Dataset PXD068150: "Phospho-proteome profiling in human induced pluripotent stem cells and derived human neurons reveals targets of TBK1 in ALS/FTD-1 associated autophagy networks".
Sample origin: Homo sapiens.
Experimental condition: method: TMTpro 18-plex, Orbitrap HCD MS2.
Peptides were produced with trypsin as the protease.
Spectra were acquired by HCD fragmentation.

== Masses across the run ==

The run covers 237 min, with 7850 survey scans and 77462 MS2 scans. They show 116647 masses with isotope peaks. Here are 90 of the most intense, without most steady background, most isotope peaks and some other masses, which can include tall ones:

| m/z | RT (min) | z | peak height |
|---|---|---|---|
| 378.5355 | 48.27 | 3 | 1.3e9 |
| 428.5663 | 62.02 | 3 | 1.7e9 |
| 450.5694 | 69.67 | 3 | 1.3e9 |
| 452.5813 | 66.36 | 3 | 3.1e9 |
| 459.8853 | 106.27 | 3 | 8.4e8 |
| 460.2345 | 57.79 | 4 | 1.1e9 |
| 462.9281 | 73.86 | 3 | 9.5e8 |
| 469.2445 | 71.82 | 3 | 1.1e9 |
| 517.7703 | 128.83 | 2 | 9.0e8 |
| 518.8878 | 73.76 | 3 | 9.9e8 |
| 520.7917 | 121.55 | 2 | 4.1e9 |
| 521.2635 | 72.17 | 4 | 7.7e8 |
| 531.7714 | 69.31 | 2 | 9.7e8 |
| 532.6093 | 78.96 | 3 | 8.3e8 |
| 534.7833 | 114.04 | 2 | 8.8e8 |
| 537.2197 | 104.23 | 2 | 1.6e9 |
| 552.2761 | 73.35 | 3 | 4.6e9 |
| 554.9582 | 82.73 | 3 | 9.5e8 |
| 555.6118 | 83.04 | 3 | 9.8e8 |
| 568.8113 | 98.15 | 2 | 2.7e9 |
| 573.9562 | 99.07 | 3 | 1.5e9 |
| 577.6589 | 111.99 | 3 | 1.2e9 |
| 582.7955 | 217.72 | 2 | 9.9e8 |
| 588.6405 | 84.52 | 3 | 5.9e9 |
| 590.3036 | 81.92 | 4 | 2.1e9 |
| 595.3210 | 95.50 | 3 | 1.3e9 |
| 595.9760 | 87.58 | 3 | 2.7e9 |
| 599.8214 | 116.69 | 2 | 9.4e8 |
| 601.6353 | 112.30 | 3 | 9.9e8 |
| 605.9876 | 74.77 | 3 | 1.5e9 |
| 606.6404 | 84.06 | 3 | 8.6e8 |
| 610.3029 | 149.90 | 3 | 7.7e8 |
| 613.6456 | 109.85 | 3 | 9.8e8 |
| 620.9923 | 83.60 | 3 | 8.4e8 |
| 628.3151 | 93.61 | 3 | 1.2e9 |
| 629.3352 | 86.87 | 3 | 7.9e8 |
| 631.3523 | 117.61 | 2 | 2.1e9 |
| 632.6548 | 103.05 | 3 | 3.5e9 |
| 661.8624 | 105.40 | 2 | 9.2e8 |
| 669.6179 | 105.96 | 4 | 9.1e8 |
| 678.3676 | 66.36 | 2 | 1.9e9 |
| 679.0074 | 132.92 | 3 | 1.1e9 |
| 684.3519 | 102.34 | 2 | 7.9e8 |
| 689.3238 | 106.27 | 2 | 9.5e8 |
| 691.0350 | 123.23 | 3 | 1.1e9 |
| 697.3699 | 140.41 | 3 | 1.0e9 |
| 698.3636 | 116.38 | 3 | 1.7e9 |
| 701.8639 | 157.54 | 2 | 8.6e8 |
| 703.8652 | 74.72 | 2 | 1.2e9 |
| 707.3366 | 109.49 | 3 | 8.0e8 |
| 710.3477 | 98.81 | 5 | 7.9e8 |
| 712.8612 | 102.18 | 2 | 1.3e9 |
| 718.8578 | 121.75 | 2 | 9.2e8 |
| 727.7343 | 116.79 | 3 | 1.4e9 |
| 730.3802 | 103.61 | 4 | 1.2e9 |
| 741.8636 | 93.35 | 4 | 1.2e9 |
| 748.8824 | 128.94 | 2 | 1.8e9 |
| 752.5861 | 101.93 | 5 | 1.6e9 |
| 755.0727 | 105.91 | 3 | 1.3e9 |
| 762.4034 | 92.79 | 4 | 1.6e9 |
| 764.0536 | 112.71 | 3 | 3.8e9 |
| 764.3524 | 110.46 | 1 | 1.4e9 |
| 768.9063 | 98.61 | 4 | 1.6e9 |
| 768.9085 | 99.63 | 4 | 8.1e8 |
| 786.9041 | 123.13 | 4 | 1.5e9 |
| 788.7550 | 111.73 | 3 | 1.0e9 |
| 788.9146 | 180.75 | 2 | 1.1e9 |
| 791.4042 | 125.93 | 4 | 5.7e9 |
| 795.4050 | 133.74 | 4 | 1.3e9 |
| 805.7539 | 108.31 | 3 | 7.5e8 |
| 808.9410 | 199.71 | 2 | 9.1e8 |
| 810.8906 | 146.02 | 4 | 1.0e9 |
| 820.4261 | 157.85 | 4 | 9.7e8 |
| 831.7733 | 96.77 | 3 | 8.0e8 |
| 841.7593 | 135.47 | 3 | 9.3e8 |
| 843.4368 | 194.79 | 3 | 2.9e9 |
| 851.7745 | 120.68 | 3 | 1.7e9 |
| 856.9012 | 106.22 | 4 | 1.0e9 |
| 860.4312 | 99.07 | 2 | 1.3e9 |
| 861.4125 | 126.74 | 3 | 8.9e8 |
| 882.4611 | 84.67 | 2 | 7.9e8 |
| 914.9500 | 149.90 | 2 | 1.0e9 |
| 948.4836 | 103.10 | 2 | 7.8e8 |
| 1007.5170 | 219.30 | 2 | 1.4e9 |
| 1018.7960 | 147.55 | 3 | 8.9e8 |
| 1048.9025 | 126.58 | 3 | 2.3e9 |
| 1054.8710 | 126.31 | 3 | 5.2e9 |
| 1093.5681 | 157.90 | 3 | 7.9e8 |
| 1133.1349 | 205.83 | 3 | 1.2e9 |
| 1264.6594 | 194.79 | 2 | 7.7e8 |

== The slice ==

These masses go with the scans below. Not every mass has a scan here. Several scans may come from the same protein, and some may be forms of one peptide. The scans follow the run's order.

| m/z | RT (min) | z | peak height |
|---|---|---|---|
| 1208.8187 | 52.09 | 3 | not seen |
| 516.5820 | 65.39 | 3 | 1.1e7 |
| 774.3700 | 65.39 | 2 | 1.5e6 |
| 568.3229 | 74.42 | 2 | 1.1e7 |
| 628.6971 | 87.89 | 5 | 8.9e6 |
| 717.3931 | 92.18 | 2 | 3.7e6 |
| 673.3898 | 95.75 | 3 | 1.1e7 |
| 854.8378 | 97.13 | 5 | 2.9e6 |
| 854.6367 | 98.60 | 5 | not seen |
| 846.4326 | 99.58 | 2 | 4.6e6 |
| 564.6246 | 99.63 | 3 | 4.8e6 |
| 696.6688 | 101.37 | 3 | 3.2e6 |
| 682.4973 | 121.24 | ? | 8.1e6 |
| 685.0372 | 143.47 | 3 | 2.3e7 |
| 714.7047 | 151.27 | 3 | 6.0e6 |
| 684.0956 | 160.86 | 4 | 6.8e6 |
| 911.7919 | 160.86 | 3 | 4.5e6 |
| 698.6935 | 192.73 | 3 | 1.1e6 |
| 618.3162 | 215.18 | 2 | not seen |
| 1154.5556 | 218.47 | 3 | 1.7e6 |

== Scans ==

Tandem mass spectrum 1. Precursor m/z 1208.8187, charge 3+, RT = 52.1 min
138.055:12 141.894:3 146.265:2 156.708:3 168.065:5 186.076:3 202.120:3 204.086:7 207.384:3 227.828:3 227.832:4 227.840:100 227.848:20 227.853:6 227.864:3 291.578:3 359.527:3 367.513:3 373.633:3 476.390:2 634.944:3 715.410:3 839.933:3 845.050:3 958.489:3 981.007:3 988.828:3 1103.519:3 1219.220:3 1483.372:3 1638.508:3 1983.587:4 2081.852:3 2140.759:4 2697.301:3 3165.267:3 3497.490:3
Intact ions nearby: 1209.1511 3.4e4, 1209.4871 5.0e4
Peptide: unidentified

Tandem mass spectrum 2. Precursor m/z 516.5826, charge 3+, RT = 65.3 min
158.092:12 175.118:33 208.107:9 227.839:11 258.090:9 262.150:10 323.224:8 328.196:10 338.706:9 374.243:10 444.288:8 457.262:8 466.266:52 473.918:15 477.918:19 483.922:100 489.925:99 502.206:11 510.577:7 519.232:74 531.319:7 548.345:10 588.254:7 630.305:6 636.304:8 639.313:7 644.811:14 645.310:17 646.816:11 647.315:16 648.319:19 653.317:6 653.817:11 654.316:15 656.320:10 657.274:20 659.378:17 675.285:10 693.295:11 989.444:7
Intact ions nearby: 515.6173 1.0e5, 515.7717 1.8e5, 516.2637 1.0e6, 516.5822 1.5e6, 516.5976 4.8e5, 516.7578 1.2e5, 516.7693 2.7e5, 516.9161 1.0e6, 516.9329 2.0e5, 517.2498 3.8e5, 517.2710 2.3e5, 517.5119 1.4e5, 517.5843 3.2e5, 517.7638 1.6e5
Peptide: [TMTpro]-RSQVSS[Phospho]PC[Carbamidomethyl]SR (prob. 95%)
From: Adenine DNA glycosylase (MUTYH, Q9UIF7)
Ion assignments:
mz,ion
158.092,y1-17
175.118,y1
258.090,int. PC[Carbamidomethyl]
262.150,y2
338.706,b3^2
466.266,b6-98^2
483.922,prec-98^3
502.206,y4-17
510.577,prec-18^3
519.232,y4
531.319,b2-17
548.345,b2
588.254,y5-98
659.378,b3-17
675.285,y6-98
989.444,y9-98

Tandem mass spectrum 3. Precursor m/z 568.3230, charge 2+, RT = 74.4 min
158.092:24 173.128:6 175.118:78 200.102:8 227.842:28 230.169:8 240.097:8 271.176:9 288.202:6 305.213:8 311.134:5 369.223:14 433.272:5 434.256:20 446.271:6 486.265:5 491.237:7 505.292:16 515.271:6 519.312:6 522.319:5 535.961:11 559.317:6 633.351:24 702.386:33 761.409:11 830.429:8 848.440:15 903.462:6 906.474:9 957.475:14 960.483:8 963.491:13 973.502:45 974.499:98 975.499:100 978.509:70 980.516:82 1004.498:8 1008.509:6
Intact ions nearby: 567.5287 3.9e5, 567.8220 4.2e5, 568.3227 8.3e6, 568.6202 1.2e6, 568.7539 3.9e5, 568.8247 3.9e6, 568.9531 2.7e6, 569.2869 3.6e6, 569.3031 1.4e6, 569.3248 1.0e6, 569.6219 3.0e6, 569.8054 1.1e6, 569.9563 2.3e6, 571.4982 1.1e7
Peptide: [TMTpro]-EAQQSLR (prob. 99%)
From: Threonine--tRNA ligase, mitochondrial (TARS2, Q9BW92)
Ion assignments:
mz,ion
158.092,y1-17
175.118,y1
271.176,y2-17
288.202,y2
305.213,tag ion
434.256,b1
486.265,y4-17
505.292,b2
559.317,prec-18^2
633.351,b3
702.386,y6
761.409,b4
830.429,b5-18
848.440,b5

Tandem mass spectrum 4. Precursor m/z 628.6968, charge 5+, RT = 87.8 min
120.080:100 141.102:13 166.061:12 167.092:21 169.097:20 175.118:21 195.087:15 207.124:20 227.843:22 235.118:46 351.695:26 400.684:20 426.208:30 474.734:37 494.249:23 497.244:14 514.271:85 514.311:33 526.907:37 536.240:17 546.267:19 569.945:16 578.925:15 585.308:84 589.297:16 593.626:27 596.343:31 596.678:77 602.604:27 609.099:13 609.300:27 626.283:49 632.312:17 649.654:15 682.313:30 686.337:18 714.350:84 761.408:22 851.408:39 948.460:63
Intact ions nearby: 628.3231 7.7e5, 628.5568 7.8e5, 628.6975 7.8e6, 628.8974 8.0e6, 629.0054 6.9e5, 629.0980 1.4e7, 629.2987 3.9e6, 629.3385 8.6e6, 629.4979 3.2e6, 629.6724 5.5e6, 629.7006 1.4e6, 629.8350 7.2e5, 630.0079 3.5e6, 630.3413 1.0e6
Peptide: [TMTpro]-RGS[Phospho]DGPTYGHGHAGAAPAFPHEAPGGGAR (prob. 98%)
From: Zinc finger protein GLI2 (GLI2, P10070)
Ion assignments:
mz,ion
120.080,F immonium
141.102,int. AP-28
167.092,int. GH-28
169.097,int. AP
175.118,y1
195.087,int. GH
207.124,int. PH-28
235.118,int. PH
351.695,b4-98^2
400.684,b4^2
426.208,y9^2
474.734,y10^2
497.244,y6-17
514.271,y6
536.240,b12^3
578.925,b14^3
585.308,y7
589.297,b9-98^2
602.604,b15^3
609.099,prec-98^5
609.300,prec-98^5 M+1
626.283,b16^3
632.312,y13^2
682.313,b18^3
686.337,b11-98^2
714.350,y8
851.408,y9
948.460,y10

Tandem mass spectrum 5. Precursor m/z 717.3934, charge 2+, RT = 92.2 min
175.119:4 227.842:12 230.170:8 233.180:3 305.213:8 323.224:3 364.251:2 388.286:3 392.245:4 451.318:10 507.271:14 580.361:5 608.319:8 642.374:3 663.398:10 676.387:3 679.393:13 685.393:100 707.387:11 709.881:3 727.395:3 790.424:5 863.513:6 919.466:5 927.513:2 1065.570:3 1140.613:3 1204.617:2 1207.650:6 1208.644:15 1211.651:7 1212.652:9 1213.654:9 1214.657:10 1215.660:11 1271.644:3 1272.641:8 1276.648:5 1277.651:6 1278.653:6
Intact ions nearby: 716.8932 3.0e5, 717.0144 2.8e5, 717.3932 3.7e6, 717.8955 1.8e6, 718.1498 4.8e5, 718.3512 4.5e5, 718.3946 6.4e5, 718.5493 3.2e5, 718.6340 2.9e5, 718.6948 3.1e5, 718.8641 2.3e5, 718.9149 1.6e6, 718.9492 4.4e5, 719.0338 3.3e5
Peptide: [TMTpro]-SDTVM[Oxidation]EK[TMTpro] (prob. 99%)
From: Abasic site processing protein HMCES (HMCES, Q96FZ2)
Ion assignments:
mz,ion
305.213,tag ion
364.251,a1
392.245,b1
451.318,y1
507.271,b2
580.361,y2
608.319,b3
663.398,y3-64
679.393,a4
685.393,prec-64^2
707.387,b4
727.395,y3
790.424,b5-64
863.513,y5-64
919.466,b6-64
927.513,y5

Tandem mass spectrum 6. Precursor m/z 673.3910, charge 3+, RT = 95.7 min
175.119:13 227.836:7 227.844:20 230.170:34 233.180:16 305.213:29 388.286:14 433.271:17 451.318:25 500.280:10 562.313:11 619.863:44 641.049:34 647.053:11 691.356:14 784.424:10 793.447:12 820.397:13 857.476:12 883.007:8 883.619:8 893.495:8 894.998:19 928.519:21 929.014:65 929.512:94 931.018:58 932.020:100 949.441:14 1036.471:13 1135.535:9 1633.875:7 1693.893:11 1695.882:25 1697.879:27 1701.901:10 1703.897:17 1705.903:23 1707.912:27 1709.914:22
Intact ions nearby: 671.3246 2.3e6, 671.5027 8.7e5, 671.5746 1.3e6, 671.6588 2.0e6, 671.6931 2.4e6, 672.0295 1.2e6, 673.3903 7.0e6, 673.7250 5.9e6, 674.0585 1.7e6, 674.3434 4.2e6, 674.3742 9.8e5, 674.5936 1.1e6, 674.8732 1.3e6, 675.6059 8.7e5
Peptide: [TMTpro]-QEEEESVK[TMTpro]K[TMTpro] (prob. 99%)
From: YTH domain-containing family protein 2 (YTHDF2, Q9Y5A9)
Ion assignments:
mz,ion
305.213,tag ion
433.271,b1
451.318,y1
562.313,b2
691.356,b3
784.424,b8^2
793.447,y8^2
820.397,b4
883.619,y2
949.441,b5
1036.471,b6
1135.535,b7

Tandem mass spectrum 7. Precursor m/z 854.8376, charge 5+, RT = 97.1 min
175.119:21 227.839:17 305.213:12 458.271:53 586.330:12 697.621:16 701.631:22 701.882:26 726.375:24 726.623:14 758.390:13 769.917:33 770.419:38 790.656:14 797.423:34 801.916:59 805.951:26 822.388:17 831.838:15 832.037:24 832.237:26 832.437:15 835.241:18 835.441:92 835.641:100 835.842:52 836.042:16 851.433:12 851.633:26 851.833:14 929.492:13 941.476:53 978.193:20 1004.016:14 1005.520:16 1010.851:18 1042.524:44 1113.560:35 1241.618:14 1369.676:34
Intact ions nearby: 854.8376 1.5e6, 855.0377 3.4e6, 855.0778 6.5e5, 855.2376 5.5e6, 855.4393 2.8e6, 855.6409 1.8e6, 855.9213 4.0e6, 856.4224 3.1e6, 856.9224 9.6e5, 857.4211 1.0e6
Peptide: [TMTpro]-S[Phospho]RGPPRPRPAPAVGEAEDK[TMTpro]EN[Deamidated]QQATSGPNQPSVR (prob. 70%); alternatively [TMTpro]-S[Phospho]RGPPRPRPAPAVGEAEDK[TMTpro]ENQQATSGPNQPSVR isolated at M+1 (prob. 10%); alternatively [TMTpro]-S[Phospho]RGPPRPRPAPAVGEAEDK[TMTpro]ENQ[Deamidated]QATSGPNQPSVR (prob. 5%)
From: Y-box-binding protein 3 (YBX3, P16989)
Ion assignments, assuming the first:
mz,ion
175.119,y1
305.213,tag ion
458.271,y4
586.330,y5
797.423,y7
835.241,prec-98^5
851.433,prec-17^5
851.633,prec-17^5 M+1
851.833,prec-17^5 M+2
929.492,b20^3
941.476,y9
1042.524,y10
1113.560,y11
1241.618,y12
1369.676,y13

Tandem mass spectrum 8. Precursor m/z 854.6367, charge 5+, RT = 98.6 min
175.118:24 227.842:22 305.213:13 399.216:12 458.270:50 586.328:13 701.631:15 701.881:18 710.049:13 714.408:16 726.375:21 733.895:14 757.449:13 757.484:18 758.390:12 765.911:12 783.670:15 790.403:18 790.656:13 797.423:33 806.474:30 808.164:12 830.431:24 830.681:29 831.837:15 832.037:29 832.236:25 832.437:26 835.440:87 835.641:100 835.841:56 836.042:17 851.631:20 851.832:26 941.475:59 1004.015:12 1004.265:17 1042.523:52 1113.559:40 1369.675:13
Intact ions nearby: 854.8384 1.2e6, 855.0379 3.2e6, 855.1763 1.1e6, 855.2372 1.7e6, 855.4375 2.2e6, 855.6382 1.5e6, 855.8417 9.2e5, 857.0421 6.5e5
Peptide: [TMTpro]-S[Phospho]RGPPRPRPAPAVGEAEDK[TMTpro]ENQQATSGPNQPSVR (prob. 60%)
From: Y-box-binding protein 3 (YBX3, P16989), if the peptide is right
Ion assignments:
mz,ion
175.118,y1
305.213,tag ion
399.216,y7^2
458.270,y4
586.328,y5
797.423,y7
941.475,y9
1042.523,y10
1113.559,y11
1369.675,y13

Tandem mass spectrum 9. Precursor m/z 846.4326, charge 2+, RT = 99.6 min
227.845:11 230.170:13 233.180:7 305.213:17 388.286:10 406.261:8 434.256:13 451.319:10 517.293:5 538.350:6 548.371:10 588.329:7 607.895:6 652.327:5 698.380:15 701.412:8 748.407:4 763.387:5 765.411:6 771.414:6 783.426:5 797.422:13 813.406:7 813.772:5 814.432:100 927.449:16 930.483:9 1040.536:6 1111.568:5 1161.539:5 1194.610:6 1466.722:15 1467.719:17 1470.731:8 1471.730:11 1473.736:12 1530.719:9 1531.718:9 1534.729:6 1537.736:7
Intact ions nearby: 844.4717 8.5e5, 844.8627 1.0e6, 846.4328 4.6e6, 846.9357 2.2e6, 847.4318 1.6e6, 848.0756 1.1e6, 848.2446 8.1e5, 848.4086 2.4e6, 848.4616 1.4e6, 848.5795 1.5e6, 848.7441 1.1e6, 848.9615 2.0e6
Peptide: [TMTpro]-EM[Oxidation]AINDC[Carbamidomethyl]SK[TMTpro] (prob. 99%)
From: Tetratricopeptide repeat protein 1 (TTC1, Q99614)
Ion assignments:
mz,ion
305.213,tag ion
406.261,a1
434.256,b1
451.319,y1
517.293,b2-64
538.350,y2
588.329,b3-64
652.327,b3
698.380,y3
701.412,b4-64
765.411,b4
813.406,y4
814.432,prec-64^2
927.449,y5
930.483,b6-64
1040.536,y6
1111.568,y7
1194.610,y8-64

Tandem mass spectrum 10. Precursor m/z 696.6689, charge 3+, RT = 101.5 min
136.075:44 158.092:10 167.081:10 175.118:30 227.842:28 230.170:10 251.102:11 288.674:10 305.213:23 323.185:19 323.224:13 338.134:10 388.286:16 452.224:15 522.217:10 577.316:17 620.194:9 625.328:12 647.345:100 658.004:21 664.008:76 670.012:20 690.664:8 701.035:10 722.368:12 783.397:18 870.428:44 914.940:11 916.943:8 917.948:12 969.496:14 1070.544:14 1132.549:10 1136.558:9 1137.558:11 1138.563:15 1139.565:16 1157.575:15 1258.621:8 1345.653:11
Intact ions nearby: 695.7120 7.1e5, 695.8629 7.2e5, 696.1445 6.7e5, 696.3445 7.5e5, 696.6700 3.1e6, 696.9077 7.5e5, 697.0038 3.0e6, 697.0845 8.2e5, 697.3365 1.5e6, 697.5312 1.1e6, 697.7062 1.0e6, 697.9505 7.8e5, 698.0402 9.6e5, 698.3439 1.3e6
Peptide: [TMTpro]-RDS[Phospho]STSTVSSAYTVSR (prob. 98%)
From: Zinc finger protein GLI2 (GLI2, P10070)
Ion assignments:
mz,ion
136.075,Y immonium
158.092,y1-17
175.118,y1
288.674,b2^2
305.213,tag ion
323.185,b3-98^2
625.328,y5
664.008,prec-98^3
690.664,prec-18^3
783.397,y7
870.428,y8
969.496,y9
1070.544,y10
1139.565,y11-18
1157.575,y11
1258.621,y12
1345.653,y13

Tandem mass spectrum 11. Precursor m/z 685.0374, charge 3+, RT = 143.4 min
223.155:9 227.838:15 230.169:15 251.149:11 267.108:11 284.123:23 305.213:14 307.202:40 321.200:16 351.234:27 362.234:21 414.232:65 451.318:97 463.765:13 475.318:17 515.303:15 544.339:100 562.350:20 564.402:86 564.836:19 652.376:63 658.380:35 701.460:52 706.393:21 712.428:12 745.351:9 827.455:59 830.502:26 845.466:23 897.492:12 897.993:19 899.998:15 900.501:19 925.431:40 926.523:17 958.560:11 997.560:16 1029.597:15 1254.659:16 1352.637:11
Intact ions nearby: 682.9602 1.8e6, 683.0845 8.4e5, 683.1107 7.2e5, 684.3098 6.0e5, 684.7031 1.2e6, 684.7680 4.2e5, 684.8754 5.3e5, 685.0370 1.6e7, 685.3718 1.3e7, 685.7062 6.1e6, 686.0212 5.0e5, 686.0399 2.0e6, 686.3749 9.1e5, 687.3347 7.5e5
Peptide: [TMTpro]-GLS[Phospho]PADVAQEHLK[TMTpro] (prob. 99%)
From: Zinc finger protein GLI2 (GLI2, P10070)
Ion assignments:
mz,ion
223.155,int. HL-28
251.149,int. HL
267.108,int. EH
284.123,int. PAD
305.213,tag ion
351.234,y3^2
362.234,b1
451.318,y1
475.318,b2
515.303,y6^2
544.339,b3-98
564.402,y2
564.836,y7^2
652.376,prec-98^3
701.460,y3
706.393,y10^2
712.428,b5-98
745.351,b11^2
827.455,b6-98
830.502,y4
925.431,b6
926.523,b7-98
958.560,y5
997.560,b8-98
1029.597,y6
1254.659,b10-98
1352.637,b10

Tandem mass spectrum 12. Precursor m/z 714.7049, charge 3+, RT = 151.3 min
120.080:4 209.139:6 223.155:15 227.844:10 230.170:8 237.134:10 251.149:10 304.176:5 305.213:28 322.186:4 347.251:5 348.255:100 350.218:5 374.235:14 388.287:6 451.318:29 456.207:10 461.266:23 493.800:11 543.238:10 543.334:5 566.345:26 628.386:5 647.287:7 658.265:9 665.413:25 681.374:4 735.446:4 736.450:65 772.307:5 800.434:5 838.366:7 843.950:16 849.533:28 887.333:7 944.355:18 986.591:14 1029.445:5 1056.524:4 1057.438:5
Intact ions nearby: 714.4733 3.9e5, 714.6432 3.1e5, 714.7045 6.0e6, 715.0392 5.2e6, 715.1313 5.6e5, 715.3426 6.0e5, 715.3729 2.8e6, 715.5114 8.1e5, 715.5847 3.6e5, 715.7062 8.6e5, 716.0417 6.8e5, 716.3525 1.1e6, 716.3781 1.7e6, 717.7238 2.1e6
Peptide: [TMTpro]-C[Trioxidation]SDNDGIVHIAVDK[TMTpro] (prob. 90%)
From: Inner nuclear membrane protein Man1 (LEMD3, Q9Y2U8)
Ion assignments:
mz,ion
209.139,int. VH-28
223.155,int. HI-28
237.134,int. VH
251.149,int. HI
305.213,tag ion
322.186,int. HIA
350.218,int. IVH
451.318,y1
456.207,b1
493.800,y6^2
543.238,b2
543.334,y7^2
566.345,y2
628.386,y9^2
647.287,b9^2
658.265,b3
665.413,y3
736.450,y4
772.307,b4
800.434,y12^2
843.950,y13^2
849.533,y5
887.333,b5
944.355,b6
986.591,y6
1029.445,a7
1057.438,b7

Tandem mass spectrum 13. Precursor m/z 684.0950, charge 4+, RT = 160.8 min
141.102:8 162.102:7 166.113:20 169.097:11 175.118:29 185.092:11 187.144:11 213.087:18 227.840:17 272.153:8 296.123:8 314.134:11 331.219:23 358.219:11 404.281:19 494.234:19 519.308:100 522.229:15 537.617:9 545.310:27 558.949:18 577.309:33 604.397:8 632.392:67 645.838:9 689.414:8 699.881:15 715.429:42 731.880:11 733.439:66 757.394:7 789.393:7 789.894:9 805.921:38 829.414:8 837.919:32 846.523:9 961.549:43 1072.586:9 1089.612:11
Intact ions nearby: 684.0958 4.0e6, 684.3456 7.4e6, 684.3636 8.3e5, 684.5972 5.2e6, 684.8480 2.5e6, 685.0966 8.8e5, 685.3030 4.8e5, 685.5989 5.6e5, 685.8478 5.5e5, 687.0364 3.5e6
Peptide: [TMTpro]-VDLTLDPDTAHPALM[Oxidation]LS[Phospho]PDRR (prob. 99%)
From: E3 ubiquitin-protein ligase TRIM41 (TRIM41, Q8WV44)
Ion assignments:
mz,ion
141.102,int. PA-28
166.113,y2^2
169.097,int. PA
175.118,y1
185.092,int. DP-28
213.087,int. DP
272.153,y4^2
296.123,int. PDT-18
314.134,int. PDT
331.219,y2
404.281,b1
519.308,b2
522.229,int. PDTAH
577.309,y10-98^2
604.397,a3
632.392,b3
645.838,y11-98^2
715.429,b4-18
731.880,y13-98^2
733.439,b4
789.393,y14-98^2
789.894,y14-98^2 M+1
837.919,y15-98^2
846.523,b5
961.549,b6

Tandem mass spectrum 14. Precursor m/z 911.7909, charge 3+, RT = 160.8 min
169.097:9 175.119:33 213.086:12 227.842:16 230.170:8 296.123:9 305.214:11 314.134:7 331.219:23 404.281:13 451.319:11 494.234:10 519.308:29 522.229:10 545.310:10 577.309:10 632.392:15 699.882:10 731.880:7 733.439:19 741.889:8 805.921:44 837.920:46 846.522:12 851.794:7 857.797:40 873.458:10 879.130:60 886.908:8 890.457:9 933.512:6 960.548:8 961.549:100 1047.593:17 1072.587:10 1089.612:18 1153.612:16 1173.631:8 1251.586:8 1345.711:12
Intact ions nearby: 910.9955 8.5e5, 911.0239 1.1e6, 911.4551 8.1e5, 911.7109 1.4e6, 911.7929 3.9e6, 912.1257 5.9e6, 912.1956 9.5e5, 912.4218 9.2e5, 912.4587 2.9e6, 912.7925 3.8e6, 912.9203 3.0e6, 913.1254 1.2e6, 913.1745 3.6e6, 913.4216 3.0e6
The same neutral mass as scan 13, at another charge and at about the same time. Shared peaks include scan 13's b1, b2, b3, b4, b5, b6, y1 and y2.
Peptide: [TMTpro]-VDLTLDPDTAHPALM[Oxidation]LS[Phospho]PDRR (prob. 99%)
From: E3 ubiquitin-protein ligase TRIM41 (TRIM41, Q8WV44)
Ion assignments:
mz,ion
169.097,int. PA
175.119,y1
213.086,int. DP
296.123,int. PDT-18
305.214,tag ion
314.134,int. PDT
331.219,y2
404.281,b1
519.308,b2
522.229,int. PDTAH
577.309,y10-98^2
632.392,b3
731.880,y13-98^2
733.439,b4
741.889,b11^2
837.920,y15-98^2
846.522,b5
879.130,prec-98^3
886.908,y15^2
890.457,prec-64^3
961.549,b6
1153.612,y10-98
1173.631,b8
1251.586,y10
1345.711,b10

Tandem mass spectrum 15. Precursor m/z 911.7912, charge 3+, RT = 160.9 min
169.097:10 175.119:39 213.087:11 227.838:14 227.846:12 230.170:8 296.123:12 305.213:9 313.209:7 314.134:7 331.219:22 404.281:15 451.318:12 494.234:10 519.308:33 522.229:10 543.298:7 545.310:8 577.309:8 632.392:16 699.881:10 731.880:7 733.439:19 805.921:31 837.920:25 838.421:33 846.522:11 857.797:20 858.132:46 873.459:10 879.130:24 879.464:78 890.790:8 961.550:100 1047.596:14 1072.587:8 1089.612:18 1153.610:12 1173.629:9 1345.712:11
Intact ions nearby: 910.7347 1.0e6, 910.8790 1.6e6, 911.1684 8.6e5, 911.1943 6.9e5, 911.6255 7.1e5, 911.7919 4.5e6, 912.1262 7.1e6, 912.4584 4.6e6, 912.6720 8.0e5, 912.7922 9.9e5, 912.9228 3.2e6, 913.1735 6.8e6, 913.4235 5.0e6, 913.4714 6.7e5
The same neutral mass as scan 13, at another charge and at about the same time. Recurring here: that scan's b1, b2, b3, b4, b5, b6, y1 and y2.
Peptide: [TMTpro]-VDLTLDPDTAHPALM[Oxidation]LS[Phospho]PDRR (prob. 99%)
From: E3 ubiquitin-protein ligase TRIM41 (TRIM41, Q8WV44)
Ion assignments:
mz,ion
169.097,int. PA
175.119,y1
213.087,int. DP
296.123,int. PDT-18
305.213,tag ion
313.209,y2-18
314.134,int. PDT
331.219,y2
404.281,b1
519.308,b2
522.229,int. PDTAH
543.298,y4
577.309,y10-98^2
632.392,b3
731.880,y13-98^2
733.439,b4
837.920,y15-98^2
838.421,y15-98^2 M+1
846.522,b5
879.130,prec-98^3
961.550,b6
1153.610,y10-98
1173.629,b8
1345.712,b10

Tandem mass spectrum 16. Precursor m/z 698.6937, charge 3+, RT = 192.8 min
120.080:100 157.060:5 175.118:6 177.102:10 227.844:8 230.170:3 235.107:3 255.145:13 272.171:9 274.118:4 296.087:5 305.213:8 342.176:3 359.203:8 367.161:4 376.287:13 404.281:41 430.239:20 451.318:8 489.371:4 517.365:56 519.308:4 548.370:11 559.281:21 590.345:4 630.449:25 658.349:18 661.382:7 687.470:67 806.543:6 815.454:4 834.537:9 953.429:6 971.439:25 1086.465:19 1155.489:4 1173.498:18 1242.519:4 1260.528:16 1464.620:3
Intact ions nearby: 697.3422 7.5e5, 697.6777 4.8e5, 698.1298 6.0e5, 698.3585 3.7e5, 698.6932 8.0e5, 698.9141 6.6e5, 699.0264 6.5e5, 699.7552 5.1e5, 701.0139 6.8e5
Peptide: [TMTpro]-VLLGFSSDES[Dehydrated]DVEASPR (prob. 85%)
From: Inner nuclear membrane protein Man1 (LEMD3, Q9Y2U8)
Ion assignments:
mz,ion
120.080,F immonium
175.118,y1
235.107,int. FS
255.145,y2-17
272.171,y2
305.213,tag ion
342.176,y3-17
359.203,y3
376.287,a1
404.281,b1
430.239,y4
489.371,a2
517.365,b2
559.281,y5
630.449,b3
658.349,y6
687.470,b4
806.543,a5
834.537,b5
953.429,y9-18
971.439,y9
1086.465,y10
1155.489,y11-18
1173.498,y11
1242.519,y12-18
1260.528,y12
1464.620,y14

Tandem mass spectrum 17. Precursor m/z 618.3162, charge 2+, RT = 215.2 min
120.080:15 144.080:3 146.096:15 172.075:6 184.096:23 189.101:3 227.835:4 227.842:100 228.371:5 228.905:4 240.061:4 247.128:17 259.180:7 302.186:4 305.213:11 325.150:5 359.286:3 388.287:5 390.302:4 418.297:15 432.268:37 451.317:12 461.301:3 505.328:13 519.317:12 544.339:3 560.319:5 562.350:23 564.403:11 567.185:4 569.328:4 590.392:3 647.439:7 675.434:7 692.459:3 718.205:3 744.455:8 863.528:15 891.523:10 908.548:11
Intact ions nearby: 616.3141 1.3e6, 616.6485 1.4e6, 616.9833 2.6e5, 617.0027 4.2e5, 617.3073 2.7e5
Peptide: no peptide assigned

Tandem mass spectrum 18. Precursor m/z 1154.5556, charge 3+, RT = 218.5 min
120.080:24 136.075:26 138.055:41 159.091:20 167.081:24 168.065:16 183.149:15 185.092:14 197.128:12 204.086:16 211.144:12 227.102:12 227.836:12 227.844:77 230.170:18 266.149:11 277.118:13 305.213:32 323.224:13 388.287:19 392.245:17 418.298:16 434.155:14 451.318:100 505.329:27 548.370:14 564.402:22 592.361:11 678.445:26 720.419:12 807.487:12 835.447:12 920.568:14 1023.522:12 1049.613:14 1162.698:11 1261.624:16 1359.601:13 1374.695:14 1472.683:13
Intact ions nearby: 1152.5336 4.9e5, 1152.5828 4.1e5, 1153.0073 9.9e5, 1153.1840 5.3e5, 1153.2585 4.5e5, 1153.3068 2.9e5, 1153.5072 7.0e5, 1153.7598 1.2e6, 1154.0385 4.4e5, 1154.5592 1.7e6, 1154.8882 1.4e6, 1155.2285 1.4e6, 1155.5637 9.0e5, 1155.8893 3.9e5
Peptide: [TMTpro]-SISQDS[Phospho]LDELSM[Oxidation]EDYWIELENIK[TMTpro] (prob. 98%)
From: Rho GTPase-activating protein 18 (ARHGAP18, Q8N392)
Ion assignments:
mz,ion
136.075,Y immonium
159.091,W immonium
305.213,tag ion
392.245,b1
451.318,y1
505.329,b2
564.402,y2
592.361,b3
678.445,y3
720.419,b4
807.487,y4
835.447,b5
920.568,y5
1049.613,y6
1162.698,y7
1261.624,b9-98
1359.601,b9
1374.695,b10-98
1472.683,b10

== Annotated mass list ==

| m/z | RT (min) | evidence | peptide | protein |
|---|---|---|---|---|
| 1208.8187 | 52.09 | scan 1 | unknown | - |
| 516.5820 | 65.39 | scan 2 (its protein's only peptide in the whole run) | [TMTpro]-RSQVSS[Phospho]PC[Carbamidomethyl]SR | MUTYH (rests on one peptide) |
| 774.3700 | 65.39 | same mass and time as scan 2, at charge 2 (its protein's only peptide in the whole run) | [TMTpro]-RSQVSS[Phospho]PC[Carbamidomethyl]SR | MUTYH (rests on one peptide) |
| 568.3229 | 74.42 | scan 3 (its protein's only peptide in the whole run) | [TMTpro]-EAQQSLR | TARS2 (rests on one peptide) |
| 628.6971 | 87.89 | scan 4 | [TMTpro]-RGS[Phospho]DGPTYGHGHAGAAPAFPHEAPGGGAR | GLI2 |
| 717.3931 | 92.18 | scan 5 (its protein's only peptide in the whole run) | [TMTpro]-SDTVM[Oxidation]EK[TMTpro] | HMCES (rests on one peptide) |
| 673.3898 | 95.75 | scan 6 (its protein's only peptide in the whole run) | [TMTpro]-QEEEESVK[TMTpro]K[TMTpro] | YTHDF2 (rests on one peptide) |
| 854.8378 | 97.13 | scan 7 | [TMTpro]-S[Phospho]RGPPRPRPAPAVGEAEDK[TMTpro]EN[Deamidated]QQATSGPNQPSVR (uncertain) | YBX3 |
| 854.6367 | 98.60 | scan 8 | [TMTpro]-S[Phospho]RGPPRPRPAPAVGEAEDK[TMTpro]ENQQATSGPNQPSVR (uncertain) | YBX3, if the peptide is right |
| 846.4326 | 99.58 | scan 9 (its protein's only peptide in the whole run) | [TMTpro]-EM[Oxidation]AINDC[Carbamidomethyl]SK[TMTpro] | TTC1 (rests on one peptide) |
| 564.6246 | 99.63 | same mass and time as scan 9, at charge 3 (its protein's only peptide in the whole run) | [TMTpro]-EM[Oxidation]AINDC[Carbamidomethyl]SK[TMTpro] | TTC1 (rests on one peptide) |
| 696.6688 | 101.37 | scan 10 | [TMTpro]-RDS[Phospho]STSTVSSAYTVSR | GLI2 |
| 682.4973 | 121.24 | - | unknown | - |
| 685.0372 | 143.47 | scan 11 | [TMTpro]-GLS[Phospho]PADVAQEHLK[TMTpro] | GLI2 |
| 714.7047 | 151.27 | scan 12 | [TMTpro]-C[Trioxidation]SDNDGIVHIAVDK[TMTpro] | LEMD3 |
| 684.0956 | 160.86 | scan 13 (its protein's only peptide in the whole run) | [TMTpro]-VDLTLDPDTAHPALM[Oxidation]LS[Phospho]PDRR | TRIM41 (rests on one peptide) |
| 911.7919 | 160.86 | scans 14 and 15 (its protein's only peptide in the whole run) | [TMTpro]-VDLTLDPDTAHPALM[Oxidation]LS[Phospho]PDRR | TRIM41 (rests on one peptide) |
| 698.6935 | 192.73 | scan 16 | [TMTpro]-VLLGFSSDES[Dehydrated]DVEASPR | LEMD3 |
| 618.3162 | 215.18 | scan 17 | unknown | - |
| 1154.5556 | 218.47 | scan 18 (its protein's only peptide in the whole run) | [TMTpro]-SISQDS[Phospho]LDELSM[Oxidation]EDYWIELENIK[TMTpro] | ARHGAP18 (rests on one peptide) |

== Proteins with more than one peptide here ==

- Scans 4, 10 and 11: 3 peptides of Zinc finger protein GLI2 (GLI2, P10070). These scans cover residues 147-159, 806-821 and 939-967 of its 1586 residues.
- Scans 12 and 16: 2 peptides of Inner nuclear membrane protein Man1 (LEMD3, Q9Y2U8). These scans cover residues 135-151 and 814-827 of its 911 residues.